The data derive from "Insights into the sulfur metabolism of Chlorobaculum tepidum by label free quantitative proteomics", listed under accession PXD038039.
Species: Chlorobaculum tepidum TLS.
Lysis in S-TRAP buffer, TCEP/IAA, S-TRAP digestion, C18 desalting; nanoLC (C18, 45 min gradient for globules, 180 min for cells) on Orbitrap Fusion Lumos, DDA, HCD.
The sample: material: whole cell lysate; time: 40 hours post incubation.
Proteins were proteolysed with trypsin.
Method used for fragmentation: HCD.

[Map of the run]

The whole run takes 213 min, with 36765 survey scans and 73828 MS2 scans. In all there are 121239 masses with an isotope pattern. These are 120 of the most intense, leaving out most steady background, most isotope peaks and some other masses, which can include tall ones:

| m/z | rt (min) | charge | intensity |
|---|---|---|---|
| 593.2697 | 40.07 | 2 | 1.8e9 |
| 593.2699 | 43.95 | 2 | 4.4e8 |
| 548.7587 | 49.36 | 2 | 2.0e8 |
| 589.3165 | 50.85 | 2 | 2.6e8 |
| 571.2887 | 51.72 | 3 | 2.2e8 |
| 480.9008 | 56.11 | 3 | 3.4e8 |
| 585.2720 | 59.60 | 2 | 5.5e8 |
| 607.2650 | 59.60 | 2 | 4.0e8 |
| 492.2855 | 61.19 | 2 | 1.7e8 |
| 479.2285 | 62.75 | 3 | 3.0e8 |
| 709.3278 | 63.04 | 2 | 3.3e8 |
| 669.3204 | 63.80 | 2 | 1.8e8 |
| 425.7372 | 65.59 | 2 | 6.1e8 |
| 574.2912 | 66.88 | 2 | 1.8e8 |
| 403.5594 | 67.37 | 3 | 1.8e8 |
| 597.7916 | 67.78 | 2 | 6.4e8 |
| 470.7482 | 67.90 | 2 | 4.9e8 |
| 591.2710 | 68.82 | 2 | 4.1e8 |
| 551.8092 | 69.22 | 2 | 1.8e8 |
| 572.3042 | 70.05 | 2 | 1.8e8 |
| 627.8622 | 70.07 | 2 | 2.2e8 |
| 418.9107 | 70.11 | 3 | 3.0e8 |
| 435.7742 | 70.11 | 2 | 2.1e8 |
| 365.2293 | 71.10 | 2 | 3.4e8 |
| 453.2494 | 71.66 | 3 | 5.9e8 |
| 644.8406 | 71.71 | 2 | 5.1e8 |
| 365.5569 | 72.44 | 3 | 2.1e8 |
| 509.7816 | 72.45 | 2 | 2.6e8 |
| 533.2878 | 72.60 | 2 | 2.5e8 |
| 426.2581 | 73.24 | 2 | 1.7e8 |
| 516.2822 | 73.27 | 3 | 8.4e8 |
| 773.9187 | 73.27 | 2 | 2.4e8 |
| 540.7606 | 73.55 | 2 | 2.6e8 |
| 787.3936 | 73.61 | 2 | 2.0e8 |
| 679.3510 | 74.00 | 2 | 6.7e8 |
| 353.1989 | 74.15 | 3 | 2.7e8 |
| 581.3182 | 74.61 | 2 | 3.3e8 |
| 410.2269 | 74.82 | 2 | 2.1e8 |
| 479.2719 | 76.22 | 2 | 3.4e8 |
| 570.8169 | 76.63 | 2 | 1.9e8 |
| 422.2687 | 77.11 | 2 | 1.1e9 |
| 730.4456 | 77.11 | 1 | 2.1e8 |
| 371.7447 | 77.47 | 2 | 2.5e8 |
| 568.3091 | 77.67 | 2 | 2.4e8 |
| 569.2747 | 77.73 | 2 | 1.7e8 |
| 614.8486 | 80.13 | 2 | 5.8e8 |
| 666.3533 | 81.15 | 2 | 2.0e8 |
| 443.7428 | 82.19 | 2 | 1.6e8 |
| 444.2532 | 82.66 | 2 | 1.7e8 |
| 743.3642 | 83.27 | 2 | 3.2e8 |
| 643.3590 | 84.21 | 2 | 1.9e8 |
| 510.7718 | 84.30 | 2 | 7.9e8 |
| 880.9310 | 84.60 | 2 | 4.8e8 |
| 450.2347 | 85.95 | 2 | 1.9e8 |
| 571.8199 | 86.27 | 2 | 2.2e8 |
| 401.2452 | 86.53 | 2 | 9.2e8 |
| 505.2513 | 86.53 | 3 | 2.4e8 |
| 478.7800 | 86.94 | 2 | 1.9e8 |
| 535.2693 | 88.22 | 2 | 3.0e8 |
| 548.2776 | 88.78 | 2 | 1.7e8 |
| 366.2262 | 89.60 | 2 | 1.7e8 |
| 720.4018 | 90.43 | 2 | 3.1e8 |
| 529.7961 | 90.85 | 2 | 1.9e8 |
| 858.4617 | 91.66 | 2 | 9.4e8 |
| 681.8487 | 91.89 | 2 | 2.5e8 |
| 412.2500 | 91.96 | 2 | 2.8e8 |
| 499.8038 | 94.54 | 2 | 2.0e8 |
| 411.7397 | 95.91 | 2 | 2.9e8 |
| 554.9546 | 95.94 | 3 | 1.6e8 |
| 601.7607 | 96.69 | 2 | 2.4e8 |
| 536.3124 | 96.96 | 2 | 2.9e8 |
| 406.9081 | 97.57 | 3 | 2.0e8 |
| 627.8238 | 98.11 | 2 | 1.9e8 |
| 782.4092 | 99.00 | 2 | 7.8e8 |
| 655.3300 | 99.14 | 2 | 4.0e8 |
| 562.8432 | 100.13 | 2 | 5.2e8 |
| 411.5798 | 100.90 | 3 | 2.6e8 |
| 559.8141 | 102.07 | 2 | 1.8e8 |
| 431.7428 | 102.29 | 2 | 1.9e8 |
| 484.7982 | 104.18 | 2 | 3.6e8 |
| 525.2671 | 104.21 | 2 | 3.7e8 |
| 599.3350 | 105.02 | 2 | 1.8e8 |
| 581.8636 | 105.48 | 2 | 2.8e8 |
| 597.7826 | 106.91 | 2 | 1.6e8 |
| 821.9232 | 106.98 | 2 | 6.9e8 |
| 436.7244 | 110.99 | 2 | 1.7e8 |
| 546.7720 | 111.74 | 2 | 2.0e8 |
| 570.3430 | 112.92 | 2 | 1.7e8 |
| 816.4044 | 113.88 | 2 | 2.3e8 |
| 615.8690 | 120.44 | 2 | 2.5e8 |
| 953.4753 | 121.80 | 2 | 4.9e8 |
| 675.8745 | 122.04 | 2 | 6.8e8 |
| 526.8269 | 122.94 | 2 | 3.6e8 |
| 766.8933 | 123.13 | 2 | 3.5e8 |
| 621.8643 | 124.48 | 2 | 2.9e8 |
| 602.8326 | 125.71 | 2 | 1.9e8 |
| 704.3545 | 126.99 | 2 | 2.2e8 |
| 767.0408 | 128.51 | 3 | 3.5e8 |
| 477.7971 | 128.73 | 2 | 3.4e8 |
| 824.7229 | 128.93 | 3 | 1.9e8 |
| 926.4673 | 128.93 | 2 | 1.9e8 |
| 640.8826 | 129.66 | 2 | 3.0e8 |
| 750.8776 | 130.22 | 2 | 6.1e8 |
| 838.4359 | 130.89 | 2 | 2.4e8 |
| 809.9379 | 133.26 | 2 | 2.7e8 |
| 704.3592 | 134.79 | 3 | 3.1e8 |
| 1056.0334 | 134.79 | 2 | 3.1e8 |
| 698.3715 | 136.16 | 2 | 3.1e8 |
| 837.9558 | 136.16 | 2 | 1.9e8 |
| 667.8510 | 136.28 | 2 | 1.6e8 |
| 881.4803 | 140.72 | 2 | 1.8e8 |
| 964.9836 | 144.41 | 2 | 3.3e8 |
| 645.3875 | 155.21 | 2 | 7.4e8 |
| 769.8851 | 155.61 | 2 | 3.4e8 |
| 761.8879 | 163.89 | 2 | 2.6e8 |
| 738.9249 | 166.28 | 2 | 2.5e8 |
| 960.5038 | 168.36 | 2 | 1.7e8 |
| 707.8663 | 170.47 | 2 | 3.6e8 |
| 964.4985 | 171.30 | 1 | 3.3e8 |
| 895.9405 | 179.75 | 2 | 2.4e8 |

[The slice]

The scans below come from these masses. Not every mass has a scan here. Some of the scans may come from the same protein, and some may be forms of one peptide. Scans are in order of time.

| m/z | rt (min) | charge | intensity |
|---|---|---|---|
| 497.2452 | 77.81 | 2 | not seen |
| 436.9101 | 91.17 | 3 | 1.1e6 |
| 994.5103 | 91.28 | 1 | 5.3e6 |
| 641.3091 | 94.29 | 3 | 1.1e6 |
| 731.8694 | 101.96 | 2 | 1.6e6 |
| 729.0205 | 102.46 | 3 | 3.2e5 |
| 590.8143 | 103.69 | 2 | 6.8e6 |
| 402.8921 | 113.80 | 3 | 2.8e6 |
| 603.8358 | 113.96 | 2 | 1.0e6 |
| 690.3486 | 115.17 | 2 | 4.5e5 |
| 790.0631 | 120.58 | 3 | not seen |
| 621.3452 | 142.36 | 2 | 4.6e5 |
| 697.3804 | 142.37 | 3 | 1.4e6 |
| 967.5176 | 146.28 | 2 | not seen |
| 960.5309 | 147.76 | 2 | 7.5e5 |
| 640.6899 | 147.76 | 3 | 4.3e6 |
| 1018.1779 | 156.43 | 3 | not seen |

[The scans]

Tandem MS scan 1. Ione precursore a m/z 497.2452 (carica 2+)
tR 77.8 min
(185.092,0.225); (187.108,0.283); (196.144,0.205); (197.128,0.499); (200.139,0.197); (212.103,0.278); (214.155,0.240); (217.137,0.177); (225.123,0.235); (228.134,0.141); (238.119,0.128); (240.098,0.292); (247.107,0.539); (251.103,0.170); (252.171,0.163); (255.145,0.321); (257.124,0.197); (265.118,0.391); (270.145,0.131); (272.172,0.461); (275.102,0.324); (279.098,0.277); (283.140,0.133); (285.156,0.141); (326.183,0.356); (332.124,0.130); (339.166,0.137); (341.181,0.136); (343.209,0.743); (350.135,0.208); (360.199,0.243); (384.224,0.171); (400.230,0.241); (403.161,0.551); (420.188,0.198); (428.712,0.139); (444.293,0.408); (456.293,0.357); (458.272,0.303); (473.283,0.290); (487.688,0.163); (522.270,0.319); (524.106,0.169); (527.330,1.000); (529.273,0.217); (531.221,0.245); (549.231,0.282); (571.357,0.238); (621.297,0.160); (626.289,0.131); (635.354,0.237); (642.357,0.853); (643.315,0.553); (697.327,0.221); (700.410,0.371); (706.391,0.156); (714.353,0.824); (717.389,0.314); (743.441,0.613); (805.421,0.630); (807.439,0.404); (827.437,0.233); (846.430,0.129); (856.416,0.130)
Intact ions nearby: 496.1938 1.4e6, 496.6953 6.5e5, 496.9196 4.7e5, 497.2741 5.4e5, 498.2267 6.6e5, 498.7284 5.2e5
Proposed peptide: GMYDAIPAR
Confidence: 95%
Other possibilities: none in contention
Protein: uroporphyrinogen-III C-methyltransferase (CT2238, Q8KAC5)
Ion assignments: y3 +PAR = 343.209, y4 +I = 456.293, y5 +A = 527.330, y6 +D = 642.357, y7 +Y = 805.421, y3-NH3 = 326.183, int. YDA = 350.135

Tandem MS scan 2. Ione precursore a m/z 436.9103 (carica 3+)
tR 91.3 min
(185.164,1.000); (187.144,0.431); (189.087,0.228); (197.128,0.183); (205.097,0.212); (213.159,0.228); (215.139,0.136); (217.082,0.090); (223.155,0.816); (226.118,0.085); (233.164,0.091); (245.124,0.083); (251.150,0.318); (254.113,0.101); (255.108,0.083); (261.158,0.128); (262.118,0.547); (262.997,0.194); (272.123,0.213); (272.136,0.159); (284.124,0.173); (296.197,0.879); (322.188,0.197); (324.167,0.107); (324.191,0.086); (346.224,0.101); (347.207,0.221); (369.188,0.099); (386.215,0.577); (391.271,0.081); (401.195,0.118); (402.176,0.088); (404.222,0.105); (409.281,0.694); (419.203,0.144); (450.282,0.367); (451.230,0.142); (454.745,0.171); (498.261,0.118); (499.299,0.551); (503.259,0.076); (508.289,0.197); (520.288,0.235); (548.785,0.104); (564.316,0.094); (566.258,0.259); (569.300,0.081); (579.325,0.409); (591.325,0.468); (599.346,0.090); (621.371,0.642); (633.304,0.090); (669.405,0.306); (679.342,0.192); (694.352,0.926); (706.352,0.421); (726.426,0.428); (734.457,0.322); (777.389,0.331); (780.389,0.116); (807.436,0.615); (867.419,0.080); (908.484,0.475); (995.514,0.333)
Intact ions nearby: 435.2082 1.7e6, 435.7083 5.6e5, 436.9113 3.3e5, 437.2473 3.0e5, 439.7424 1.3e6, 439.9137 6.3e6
Proposed peptide: VITSTLDEFRK
Confidence: 99%
Other possibilities: none in contention
Protein: uroporphyrinogen-III C-methyltransferase (CT2238, Q8KAC5)
Ion assignments: y3 +FRK = 450.282, y4 +E = 579.325, y5 +D = 694.352, y6 +L = 807.436, y6²⁺ = 404.222, y7 +T = 908.484, y7²⁺ = 454.745, y8 +S = 995.514, y8²⁺ = 498.261, y9²⁺ +T = 548.785, b2 +VI = 213.159, b3-H2O = 296.197, a2 = 185.164

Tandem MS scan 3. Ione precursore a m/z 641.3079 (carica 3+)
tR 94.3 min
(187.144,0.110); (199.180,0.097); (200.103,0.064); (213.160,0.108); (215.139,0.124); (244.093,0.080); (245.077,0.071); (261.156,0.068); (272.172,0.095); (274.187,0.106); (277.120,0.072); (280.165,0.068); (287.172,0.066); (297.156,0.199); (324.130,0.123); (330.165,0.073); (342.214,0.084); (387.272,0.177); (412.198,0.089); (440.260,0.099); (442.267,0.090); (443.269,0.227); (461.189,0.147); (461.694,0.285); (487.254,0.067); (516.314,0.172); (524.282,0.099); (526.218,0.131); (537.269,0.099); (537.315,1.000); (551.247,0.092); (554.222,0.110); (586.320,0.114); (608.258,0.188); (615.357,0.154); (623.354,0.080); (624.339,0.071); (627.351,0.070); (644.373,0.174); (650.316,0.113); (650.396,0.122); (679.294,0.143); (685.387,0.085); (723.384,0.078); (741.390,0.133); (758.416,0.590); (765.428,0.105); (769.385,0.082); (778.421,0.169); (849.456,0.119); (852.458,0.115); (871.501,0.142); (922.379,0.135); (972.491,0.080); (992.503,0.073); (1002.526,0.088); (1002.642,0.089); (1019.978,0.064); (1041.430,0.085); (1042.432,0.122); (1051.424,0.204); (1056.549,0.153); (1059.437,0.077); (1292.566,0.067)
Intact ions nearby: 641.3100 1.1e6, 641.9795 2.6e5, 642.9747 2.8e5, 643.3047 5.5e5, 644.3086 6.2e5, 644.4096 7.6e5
Proposed peptide: DAHHFAQDEINQEIVR
Confidence: 99%
Other possibilities: none in contention
Protein: uroporphyrinogen-III C-methyltransferase (CT2238, Q8KAC5)
Ion assignments: y2 +VR = 274.187, y3 +I = 387.272, y4 +E = 516.314, y5 +Q = 644.373, y6 +N = 758.416, y7 +I = 871.501, b3 +DAH = 324.130, b4 +H = 461.189, b5 +F = 608.258, b6 +A = 679.294, b8 +QD = 922.379, b8²⁺ = 461.694, b9 +E = 1051.424, b9²⁺ = 526.218, y5-NH3 = 627.351, y6-NH3 = 741.390

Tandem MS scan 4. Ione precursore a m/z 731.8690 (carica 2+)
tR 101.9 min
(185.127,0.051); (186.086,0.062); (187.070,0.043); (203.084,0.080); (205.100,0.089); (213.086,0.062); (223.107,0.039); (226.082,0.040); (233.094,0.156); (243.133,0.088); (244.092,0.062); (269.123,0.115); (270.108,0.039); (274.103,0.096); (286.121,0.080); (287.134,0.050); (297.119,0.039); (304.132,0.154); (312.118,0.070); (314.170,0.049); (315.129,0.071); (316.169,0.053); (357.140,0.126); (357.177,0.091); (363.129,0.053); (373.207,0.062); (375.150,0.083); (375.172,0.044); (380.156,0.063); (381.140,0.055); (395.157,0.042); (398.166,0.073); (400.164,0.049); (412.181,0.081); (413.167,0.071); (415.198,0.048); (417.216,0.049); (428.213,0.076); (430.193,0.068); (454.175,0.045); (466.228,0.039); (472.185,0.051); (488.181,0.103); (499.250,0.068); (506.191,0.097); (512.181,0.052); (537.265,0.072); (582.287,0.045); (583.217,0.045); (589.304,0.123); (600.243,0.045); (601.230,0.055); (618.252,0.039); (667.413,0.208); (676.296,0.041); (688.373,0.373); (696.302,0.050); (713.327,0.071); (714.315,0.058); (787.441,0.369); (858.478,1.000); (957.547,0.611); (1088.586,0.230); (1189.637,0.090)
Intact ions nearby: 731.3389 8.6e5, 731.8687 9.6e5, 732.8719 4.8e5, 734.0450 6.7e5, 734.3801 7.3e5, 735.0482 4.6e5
Proposed peptide: SGETMVAVVQNATR
Confidence: 99%
Other possibilities: none in contention
Protein: uroporphyrinogen-III C-methyltransferase (CT2238, Q8KAC5)
Ion assignments: y5 = 589.304, y6 +V = 688.373, y7 +V = 787.441, y8 +A = 858.478, y9 +V = 957.547, y10 +M = 1088.586, y11 +T = 1189.637, b3 +SGE = 274.103, b4 +T = 375.150, b5 +M = 506.191, b7 +VA = 676.296, b4-H2O = 357.140, b5-H2O = 488.181, int. NA = 186.086, int. GE = 187.070, int. TM-CO = 205.100, int. TM = 233.094, int. NAT-H2O = 269.123, int. NAT = 287.134

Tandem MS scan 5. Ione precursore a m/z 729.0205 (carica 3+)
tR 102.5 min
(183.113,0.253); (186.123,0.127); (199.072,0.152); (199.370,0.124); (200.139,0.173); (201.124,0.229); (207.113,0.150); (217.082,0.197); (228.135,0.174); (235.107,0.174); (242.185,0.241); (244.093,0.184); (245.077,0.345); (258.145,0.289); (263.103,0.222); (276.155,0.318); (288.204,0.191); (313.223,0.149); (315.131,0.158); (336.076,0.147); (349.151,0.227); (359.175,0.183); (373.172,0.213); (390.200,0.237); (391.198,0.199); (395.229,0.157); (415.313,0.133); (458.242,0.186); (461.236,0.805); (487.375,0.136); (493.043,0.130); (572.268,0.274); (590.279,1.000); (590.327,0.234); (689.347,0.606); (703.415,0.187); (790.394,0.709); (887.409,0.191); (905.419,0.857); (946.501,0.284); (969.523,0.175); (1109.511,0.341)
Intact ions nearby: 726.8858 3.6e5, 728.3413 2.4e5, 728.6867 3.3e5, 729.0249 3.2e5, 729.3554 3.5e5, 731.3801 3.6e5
Proposed peptide: no confident match
Some peaks fit a peptide that may have been co-isolated: LKAYNLQDEGFDTVEANEK/3 at m/z 728.69, with b2 = 242.185, y2 = 276.155, b3 = 313.223, y3 = 390.200, y4 = 461.236, y5 = 590.279, b5 = 590.327, y6 = 689.347, b6 = 703.415, y7 = 790.394, y8 = 905.419, b8 = 946.501, y10 = 1109.511

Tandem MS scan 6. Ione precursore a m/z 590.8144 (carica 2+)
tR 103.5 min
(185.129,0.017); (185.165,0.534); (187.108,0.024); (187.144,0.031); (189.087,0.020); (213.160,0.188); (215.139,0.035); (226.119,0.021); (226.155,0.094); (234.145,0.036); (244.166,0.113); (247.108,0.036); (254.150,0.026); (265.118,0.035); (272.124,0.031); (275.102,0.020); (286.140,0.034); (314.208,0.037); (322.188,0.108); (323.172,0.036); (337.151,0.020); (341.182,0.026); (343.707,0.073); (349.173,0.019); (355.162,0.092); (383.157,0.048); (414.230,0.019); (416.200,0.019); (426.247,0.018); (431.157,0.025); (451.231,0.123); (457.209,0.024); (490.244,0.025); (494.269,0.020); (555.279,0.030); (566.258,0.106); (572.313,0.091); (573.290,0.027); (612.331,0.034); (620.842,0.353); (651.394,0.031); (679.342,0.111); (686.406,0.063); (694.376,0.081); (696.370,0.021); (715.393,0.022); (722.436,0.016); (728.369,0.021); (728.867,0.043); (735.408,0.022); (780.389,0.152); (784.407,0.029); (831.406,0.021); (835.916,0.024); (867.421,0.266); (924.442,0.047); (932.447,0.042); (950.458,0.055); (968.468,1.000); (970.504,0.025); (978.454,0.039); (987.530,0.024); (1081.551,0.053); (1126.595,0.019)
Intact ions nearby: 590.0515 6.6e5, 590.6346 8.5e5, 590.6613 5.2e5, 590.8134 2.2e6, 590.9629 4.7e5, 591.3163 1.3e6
Against scan 2, this peptide measures about 128.09 Da lighter. Shared peaks include that scan's b2. Shifted by that mass: that scan's y3 to 322.188 (y2 here), y4 to 451.231 (y3 here), y5 to 566.258 (y4 here), y6 to 679.342 (y5 here), y7 to 780.389 (y6 here).
Proposed peptide: VITSTLDEFR
Confidence: 99%
Other possibilities: none in contention
Protein: uroporphyrinogen-III C-methyltransferase (CT2238, Q8KAC5)
Ion assignments: y2 +FR = 322.188, y3 +E = 451.231, y4 +D = 566.258, y5 +L = 679.342, y6 +T = 780.389, y7 +S = 867.421, y8 +T = 968.468, y9 +I = 1081.551, b2 +VI = 213.160, b3 +T = 314.208, y8-H2O = 950.458, a2 = 185.165, int. IT-CO = 187.144, int. TS = 189.087, int. IT = 215.139

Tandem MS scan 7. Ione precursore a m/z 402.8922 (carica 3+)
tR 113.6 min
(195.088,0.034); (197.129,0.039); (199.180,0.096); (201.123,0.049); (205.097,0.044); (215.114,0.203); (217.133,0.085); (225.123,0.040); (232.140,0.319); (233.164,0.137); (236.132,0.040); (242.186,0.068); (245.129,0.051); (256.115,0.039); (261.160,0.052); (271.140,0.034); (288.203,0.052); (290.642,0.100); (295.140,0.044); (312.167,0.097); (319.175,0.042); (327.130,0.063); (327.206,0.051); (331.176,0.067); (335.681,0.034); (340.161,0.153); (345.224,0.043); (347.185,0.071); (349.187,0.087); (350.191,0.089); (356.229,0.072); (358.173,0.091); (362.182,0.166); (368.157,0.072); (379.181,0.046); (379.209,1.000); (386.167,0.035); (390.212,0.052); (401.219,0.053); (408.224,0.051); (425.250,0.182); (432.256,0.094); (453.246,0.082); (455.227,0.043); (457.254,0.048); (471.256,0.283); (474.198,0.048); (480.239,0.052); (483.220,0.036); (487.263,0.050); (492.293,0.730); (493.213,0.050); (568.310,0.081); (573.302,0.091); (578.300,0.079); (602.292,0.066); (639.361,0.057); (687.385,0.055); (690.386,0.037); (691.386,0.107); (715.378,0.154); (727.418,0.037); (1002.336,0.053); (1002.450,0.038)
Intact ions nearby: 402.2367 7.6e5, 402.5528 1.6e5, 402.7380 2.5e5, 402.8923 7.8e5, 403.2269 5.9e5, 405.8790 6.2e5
Proposed peptide: LKGGDPFIFGR
Confidence: 99%
Other possibilities: none in contention
Protein: uroporphyrinogen-III C-methyltransferase (CT2238, Q8KAC5)
Ion assignments: y2 +GR = 232.140, y3 +F = 379.209, y4 +I = 492.293, y5 +F = 639.361, b2 +LK = 242.186, b4 +GG = 356.229, b5 +D = 471.256, b5²⁺ = 236.132, b6 +P = 568.310, b7 +F = 715.378, y2-NH3 = 215.114, y3-NH3 = 362.182, b5-H2O = 453.246, b7-H2O²⁺ = 349.187, a7 = 687.385, int. FG = 205.097, int. PF-CO = 217.133, int. FI-CO = 233.164, int. PF = 245.129, int. FI = 261.160, int. GGDP = 327.130, int. KGGD = 358.173

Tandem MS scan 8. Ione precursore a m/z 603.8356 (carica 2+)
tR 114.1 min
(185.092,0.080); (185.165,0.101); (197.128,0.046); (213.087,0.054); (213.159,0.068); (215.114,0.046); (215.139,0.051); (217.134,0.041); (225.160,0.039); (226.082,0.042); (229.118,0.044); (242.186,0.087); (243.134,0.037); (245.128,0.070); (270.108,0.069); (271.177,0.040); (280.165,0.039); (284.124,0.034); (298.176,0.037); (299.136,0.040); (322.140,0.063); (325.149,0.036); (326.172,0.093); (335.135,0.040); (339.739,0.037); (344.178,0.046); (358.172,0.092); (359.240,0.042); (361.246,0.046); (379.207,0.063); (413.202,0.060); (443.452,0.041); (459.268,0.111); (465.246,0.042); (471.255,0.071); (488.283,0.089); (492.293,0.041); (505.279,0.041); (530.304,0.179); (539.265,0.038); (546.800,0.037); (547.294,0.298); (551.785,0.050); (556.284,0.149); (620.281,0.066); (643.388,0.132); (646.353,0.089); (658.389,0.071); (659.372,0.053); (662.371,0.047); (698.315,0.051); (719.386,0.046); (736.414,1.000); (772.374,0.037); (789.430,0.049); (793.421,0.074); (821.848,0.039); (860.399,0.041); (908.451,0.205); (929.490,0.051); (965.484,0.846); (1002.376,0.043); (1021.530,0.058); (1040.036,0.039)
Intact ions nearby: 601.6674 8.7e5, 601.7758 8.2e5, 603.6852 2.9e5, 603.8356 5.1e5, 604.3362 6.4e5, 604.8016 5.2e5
The same neutral mass as scan 7, at another charge. The peaks in common include scan 7's b2, b5, y3 and y4.
Proposed peptide: LKGGDPFIFGR
Confidence: 99%
Other possibilities: none in contention
Protein: uroporphyrinogen-III C-methyltransferase (CT2238, Q8KAC5)
Ion assignments: y3 +FGR = 379.207, y4 +I = 492.293, y6 +PF = 736.414, y8 +GD = 908.451, y9 +G = 965.484, y10²⁺ +K = 547.294, b2 +LK = 242.186, b5 +GGD = 471.255, y2-NH3 = 215.114, y6-NH3 = 719.386, b2-NH3 = 225.160, int. DP = 213.087, int. PF-CO = 217.134, int. PF = 245.128, int. GDP = 270.108, int. KGGD = 358.172, int. FIFG = 465.246, int. PFIF = 505.279
Looks chimeric with: SPLDFSEAAIR/2 at m/z 603.31, with b2 = 185.092, b3 = 298.176, y3 = 359.240, b4 = 413.202, y6 = 646.353, y7 = 793.421, y9 = 1021.530

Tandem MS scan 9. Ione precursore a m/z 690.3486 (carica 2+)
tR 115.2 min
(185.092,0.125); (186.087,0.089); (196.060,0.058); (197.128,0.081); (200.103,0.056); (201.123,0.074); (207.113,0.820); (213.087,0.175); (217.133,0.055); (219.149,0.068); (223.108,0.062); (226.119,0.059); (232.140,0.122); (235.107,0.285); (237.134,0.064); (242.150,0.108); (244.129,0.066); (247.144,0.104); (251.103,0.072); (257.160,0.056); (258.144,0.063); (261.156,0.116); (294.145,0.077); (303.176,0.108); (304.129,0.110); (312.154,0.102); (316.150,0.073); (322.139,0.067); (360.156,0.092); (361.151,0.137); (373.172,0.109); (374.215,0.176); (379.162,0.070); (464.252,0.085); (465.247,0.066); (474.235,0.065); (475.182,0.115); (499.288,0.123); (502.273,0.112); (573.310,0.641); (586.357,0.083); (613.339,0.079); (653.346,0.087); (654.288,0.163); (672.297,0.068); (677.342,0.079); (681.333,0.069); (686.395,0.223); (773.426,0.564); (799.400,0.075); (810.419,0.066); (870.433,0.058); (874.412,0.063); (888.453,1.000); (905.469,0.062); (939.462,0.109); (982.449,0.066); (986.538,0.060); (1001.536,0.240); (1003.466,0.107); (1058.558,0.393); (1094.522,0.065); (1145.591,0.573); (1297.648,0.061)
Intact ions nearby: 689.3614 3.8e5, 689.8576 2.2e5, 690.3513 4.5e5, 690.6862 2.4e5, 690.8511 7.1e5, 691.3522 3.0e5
Proposed peptide: SFSGLDSIAQAAGR
Confidence: 99%
Other possibilities: none in contention
Protein: CRISPR-associated helicase Cas3 (CT1135, Q8KDB9)
Ion assignments: y2 +GR = 232.140, y3 +A = 303.176, y4 +A = 374.215, y5 +Q = 502.273, y6 +A = 573.310, y7 +I = 686.395, y8 +S = 773.426, y9 +D = 888.453, y10 +L = 1001.536, y11 +G = 1058.558, y12 +S = 1145.591, b2 +SF = 235.107, b3 +S = 322.139, b4 +G = 379.162, b3-H2O = 304.129, b4-H2O = 361.151, b5-H2O = 474.235, a2 = 207.113, a3 = 294.145, int. AQ = 200.103, int. SI = 201.123, int. SGL = 258.144, int. LDS = 316.150, int. SGLD = 373.172

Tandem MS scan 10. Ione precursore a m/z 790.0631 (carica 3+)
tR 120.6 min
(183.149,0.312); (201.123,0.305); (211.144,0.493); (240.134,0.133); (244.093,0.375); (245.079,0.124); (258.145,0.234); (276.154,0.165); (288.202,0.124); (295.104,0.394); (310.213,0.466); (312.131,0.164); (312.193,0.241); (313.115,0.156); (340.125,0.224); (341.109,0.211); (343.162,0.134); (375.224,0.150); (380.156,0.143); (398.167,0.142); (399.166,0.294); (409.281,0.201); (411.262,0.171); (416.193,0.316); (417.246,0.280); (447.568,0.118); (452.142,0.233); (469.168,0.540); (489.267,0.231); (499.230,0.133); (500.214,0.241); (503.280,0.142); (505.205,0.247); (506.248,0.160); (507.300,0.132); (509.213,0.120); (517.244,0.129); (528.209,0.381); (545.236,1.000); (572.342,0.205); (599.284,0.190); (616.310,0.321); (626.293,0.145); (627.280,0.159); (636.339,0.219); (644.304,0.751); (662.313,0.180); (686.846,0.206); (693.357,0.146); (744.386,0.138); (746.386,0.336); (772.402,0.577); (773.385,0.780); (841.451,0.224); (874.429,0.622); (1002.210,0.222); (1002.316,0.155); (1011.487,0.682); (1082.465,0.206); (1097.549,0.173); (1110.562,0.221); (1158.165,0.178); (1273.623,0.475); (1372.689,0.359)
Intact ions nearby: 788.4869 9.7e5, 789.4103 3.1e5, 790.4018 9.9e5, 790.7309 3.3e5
Proposed peptide: EGGNEVTPLVVYVHGAQDQVEK
Confidence: 90%
Other possibilities: none in contention
Protein: uroporphyrinogen-III C-methyltransferase (CT2238, Q8KAC5)
Ion assignments: y2 +EK = 276.154, y3 +V = 375.224, y4 +Q = 503.280, y8 = 874.429, y9 +H = 1011.487, y9²⁺ = 506.248, y10 +V = 1110.562, y11 +Y = 1273.623, y12 +V = 1372.689, y12²⁺ = 686.846, y15²⁺ +PLV = 841.451, b3 +EGG = 244.093, y2-H2O = 258.145, b4-H2O = 340.125, b4-NH3 = 341.109, b5-H2O = 469.168, int. PLV = 310.213, int. TPL = 312.193, int. NEV = 343.162, int. PLVV = 409.281, int. VTPL = 411.262, int. PLVVY = 572.342

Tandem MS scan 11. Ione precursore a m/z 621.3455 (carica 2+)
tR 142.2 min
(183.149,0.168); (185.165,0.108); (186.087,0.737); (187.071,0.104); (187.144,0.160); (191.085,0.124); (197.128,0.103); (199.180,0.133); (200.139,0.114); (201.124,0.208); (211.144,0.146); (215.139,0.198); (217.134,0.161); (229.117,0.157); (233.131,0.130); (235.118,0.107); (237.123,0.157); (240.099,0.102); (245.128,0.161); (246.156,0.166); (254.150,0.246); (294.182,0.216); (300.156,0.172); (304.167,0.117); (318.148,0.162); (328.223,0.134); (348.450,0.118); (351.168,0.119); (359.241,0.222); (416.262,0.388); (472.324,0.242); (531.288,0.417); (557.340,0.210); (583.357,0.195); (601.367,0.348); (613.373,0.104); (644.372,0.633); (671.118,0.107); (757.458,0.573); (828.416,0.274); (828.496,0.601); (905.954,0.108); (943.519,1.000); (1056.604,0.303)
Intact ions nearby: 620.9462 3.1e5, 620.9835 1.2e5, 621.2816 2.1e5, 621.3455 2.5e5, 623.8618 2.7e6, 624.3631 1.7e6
Proposed peptide: ANIDALIDQLR
Confidence: 99%
Other possibilities: none in contention
Protein: CRISPR-associated helicase Cas3 (CT1135, Q8KDB9)
Ion assignments: y3 +QLR = 416.262, y4 +D = 531.288, y5 +I = 644.372, y6 +L = 757.458, y7 +A = 828.496, y8 +D = 943.519, y9 +I = 1056.604, b2 +AN = 186.087, int. DA = 187.071, int. ID-CO = 201.124, int. ID = 229.117, int. IDA = 300.156

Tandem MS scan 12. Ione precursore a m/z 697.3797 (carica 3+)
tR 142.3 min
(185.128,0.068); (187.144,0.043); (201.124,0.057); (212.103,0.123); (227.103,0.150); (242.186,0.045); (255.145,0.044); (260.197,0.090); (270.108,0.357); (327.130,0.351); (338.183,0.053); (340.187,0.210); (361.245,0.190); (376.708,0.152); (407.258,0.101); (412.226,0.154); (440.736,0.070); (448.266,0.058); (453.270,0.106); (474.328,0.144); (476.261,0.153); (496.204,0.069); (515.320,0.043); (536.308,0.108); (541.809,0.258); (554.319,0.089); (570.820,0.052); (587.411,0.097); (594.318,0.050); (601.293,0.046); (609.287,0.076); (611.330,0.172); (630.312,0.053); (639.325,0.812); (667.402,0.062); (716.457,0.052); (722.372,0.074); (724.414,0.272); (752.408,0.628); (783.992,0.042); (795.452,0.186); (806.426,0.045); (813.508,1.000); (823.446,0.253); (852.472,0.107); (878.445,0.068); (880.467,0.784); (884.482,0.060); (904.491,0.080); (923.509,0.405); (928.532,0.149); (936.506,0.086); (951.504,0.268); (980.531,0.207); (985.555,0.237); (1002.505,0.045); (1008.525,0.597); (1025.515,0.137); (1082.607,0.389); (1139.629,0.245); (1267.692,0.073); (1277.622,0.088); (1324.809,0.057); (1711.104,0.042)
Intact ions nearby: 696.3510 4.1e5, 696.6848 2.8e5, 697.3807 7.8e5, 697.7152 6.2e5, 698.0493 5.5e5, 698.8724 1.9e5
Proposed peptide: RGYVYIAGAGPGDPELLTLK
Confidence: 99%
Other possibilities: none in contention
Protein: uroporphyrinogen-III C-methyltransferase (CT2238, Q8KAC5)
Ion assignments: y2 +LK = 260.197, y3 +T = 361.245, y4 +L = 474.328, y5 +L = 587.411, y6 +E = 716.457, y7 +P = 813.508, y7²⁺ = 407.258, y8 +D = 928.532, y9 +G = 985.555, y10 +P = 1082.607, y10²⁺ = 541.809, y11 +G = 1139.629, y13 +GA = 1267.692, b4 = 476.261, b5 +Y = 639.325, b6 +I = 752.408, b6²⁺ = 376.708, b7 +A = 823.446, b7²⁺ = 412.226, b8 +G = 880.467, b8²⁺ = 440.736, b9 +A = 951.504, b10 +G = 1008.525, b13 +PGD = 1277.622, y2-H2O = 242.186, b7-NH3 = 806.426, b13-H2O²⁺ = 630.312, a4 = 448.266, a5 = 611.330, a6 = 724.414, a7 = 795.452, a8 = 852.472, a9 = 923.509, a10 = 980.531, int. IA = 185.128, int. GPG = 212.103, int. PE = 227.103, int. PGD = 270.108, int. GPGD = 327.130, int. PEL = 340.187, int. PELL = 453.270, int. PGDPE = 496.204, int. PELLT = 554.319, int. PGDPEL = 609.287, int. PELLTL = 667.402

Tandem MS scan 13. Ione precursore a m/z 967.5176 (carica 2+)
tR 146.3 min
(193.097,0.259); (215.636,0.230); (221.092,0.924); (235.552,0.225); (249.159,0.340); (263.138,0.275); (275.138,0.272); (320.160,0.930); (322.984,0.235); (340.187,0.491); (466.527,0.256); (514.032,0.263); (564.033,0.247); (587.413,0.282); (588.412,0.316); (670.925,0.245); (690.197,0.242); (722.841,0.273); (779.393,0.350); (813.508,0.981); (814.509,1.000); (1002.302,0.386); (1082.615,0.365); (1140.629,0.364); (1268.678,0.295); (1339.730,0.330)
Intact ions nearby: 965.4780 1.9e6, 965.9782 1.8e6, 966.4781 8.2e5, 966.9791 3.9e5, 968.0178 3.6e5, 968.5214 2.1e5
Compared with scan 12, the neutral mass is about 156.10 Da lighter. Recurring here: that scan's y5, y7 and y10. Moved by the same mass: scan 12's b4 to 320.160 (b3 here).
Proposed peptide: GYVYIAGAGPGDPELLTLK
Confidence: 90%
Other possibilities: none in contention
Protein: uroporphyrinogen-III C-methyltransferase (CT2238, Q8KAC5)
Ion assignments: y5 = 587.413, y7 +PE = 813.508, y10 +PGD = 1082.615, b2 +GY = 221.092, b3 +V = 320.160, a2 = 193.097, int. PEL = 340.187, y7 isotope = 814.509

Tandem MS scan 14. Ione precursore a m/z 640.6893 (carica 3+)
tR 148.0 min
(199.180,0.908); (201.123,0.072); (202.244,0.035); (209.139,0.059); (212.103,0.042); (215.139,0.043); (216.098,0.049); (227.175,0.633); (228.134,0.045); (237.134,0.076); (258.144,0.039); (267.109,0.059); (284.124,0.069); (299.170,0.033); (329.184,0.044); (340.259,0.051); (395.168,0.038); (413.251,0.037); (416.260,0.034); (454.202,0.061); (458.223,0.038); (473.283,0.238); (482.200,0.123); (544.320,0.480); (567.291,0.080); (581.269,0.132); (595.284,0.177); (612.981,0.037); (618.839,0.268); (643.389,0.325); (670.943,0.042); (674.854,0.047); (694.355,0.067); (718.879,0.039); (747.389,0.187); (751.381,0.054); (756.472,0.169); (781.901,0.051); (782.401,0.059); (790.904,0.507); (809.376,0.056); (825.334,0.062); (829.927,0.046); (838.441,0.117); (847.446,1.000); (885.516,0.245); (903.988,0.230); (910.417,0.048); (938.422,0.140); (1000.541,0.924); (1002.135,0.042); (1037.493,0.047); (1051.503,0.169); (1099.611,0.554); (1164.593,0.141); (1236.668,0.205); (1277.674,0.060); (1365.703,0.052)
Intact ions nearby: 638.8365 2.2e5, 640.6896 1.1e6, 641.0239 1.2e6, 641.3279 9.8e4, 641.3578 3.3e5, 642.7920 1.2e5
Proposed peptide: ILLSGAEHVDELVAGQLR
Confidence: 99%
Other possibilities: none in contention
Protein: uroporphyrinogen-III C-methyltransferase (CT2238, Q8KAC5)
Ion assignments: y3 +QLR = 416.260, y4 +G = 473.283, y5 +A = 544.320, y6 +V = 643.389, y7 +L = 756.472, y8 +E = 885.516, y9 +D = 1000.541, y10 +V = 1099.611, y11 +H = 1236.668, y11²⁺ = 618.839, y12 +E = 1365.703, y13²⁺ +A = 718.879, y14²⁺ +G = 747.389, y15²⁺ +S = 790.904, y16²⁺ +L = 847.446, y17²⁺ +L = 903.988, b2 +IL = 227.175, b3 +L = 340.259, b11 = 1164.593, b12 +L = 1277.674, y15-H2O²⁺ = 781.901, y16-H2O²⁺ = 838.441, a2 = 199.180, int. LS = 201.123, int. HV-CO = 209.139, int. SGA = 216.098, int. VAG = 228.134, int. HV = 237.134, int. LSG = 258.144, int. EH = 267.109, int. GQL = 299.170, int. LSGA = 329.184, int. GAEH = 395.168, y15-H2O²⁺ isotope = 782.401

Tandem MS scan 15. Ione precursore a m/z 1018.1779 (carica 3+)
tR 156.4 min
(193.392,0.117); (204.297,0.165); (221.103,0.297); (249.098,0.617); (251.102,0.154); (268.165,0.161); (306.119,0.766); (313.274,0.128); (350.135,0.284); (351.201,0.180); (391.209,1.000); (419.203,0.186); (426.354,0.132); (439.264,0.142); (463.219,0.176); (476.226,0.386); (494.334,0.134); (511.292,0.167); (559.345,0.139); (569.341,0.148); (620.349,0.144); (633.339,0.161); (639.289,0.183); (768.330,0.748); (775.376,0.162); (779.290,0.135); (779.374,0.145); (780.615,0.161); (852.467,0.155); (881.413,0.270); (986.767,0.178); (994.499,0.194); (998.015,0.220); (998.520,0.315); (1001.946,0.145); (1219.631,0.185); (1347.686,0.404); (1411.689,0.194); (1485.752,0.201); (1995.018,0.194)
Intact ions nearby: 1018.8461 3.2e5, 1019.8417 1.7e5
Proposed peptide: (-17.03)-QHGIGYEIIPGITAAHGASAYSEIPLTM(+15.99)R
Confidence: 90%
Other possibilities: none in contention
Protein: uroporphyrinogen-III C-methyltransferase (CT2238, Q8KAC5)
Ion assignments: y5 = 633.339, y13 = 1411.689, b2 +(-17.03)-QH = 249.098, b3 +G = 306.119, b4 +I = 419.203, b5 +G = 476.226, b6 +Y = 639.289, b7 +E = 768.330, b8 +I = 881.413, b9 +I = 994.499, y5-CH4SO = 569.341, y11-CH4SO = 1219.631, y13-CH4SO = 1347.686, y20-CH4SO = 1995.018, a2 = 221.103, a4 = 391.209, int. YS = 251.102, int. IPG = 268.165, int. GYE = 350.135, int. IGYE = 463.219

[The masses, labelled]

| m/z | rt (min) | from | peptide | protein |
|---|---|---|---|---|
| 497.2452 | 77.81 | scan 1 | GMYDAIPAR | uroporphyrinogen-III C-methyltransferase (Q8KAC5) |
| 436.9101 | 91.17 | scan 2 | VITSTLDEFRK | uroporphyrinogen-III C-methyltransferase (Q8KAC5) |
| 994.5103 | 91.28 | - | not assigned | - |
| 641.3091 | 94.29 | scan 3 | DAHHFAQDEINQEIVR | uroporphyrinogen-III C-methyltransferase (Q8KAC5) |
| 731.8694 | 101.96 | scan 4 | SGETMVAVVQNATR | uroporphyrinogen-III C-methyltransferase (Q8KAC5) |
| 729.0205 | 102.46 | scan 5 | not assigned | - |
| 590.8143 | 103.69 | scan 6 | VITSTLDEFR | uroporphyrinogen-III C-methyltransferase (Q8KAC5) |
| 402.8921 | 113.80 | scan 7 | LKGGDPFIFGR | uroporphyrinogen-III C-methyltransferase (Q8KAC5) |
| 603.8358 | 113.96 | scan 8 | LKGGDPFIFGR | uroporphyrinogen-III C-methyltransferase (Q8KAC5) |
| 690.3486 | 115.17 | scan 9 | SFSGLDSIAQAAGR | CRISPR-associated helicase Cas3 (Q8KDB9) |
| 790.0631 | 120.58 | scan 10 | EGGNEVTPLVVYVHGAQDQVEK | uroporphyrinogen-III C-methyltransferase (Q8KAC5) |
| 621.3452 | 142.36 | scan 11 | ANIDALIDQLR | CRISPR-associated helicase Cas3 (Q8KDB9) |
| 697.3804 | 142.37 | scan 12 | RGYVYIAGAGPGDPELLTLK | uroporphyrinogen-III C-methyltransferase (Q8KAC5) |
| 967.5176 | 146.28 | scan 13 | GYVYIAGAGPGDPELLTLK | uroporphyrinogen-III C-methyltransferase (Q8KAC5) |
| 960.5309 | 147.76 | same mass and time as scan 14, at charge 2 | ILLSGAEHVDELVAGQLR | uroporphyrinogen-III C-methyltransferase (Q8KAC5) |
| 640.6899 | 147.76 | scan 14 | ILLSGAEHVDELVAGQLR | uroporphyrinogen-III C-methyltransferase (Q8KAC5) |
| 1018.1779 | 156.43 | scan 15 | (-17.03)-QHGIGYEIIPGITAAHGASAYSEIPLTM(+15.99)R | uroporphyrinogen-III C-methyltransferase (Q8KAC5) |

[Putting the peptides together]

- Scans 1, 2, 3, 4, 6, 7, 8, 10, 12, 13, 14 and 15: 11 peptides of uroporphyrinogen-III C-methyltransferase (CT2238, Q8KAC5). These scans cover residues 15-34, 71-86, 97-107, 117-145, 192-205, 210-220, 372-411 and 433-441 of its 461 residues.
- Scans 9 and 11: 2 peptides of CRISPR-associated helicase Cas3 (CT1135, Q8KDB9). These scans cover residues 466-479 and 594-604 of its 668 residues.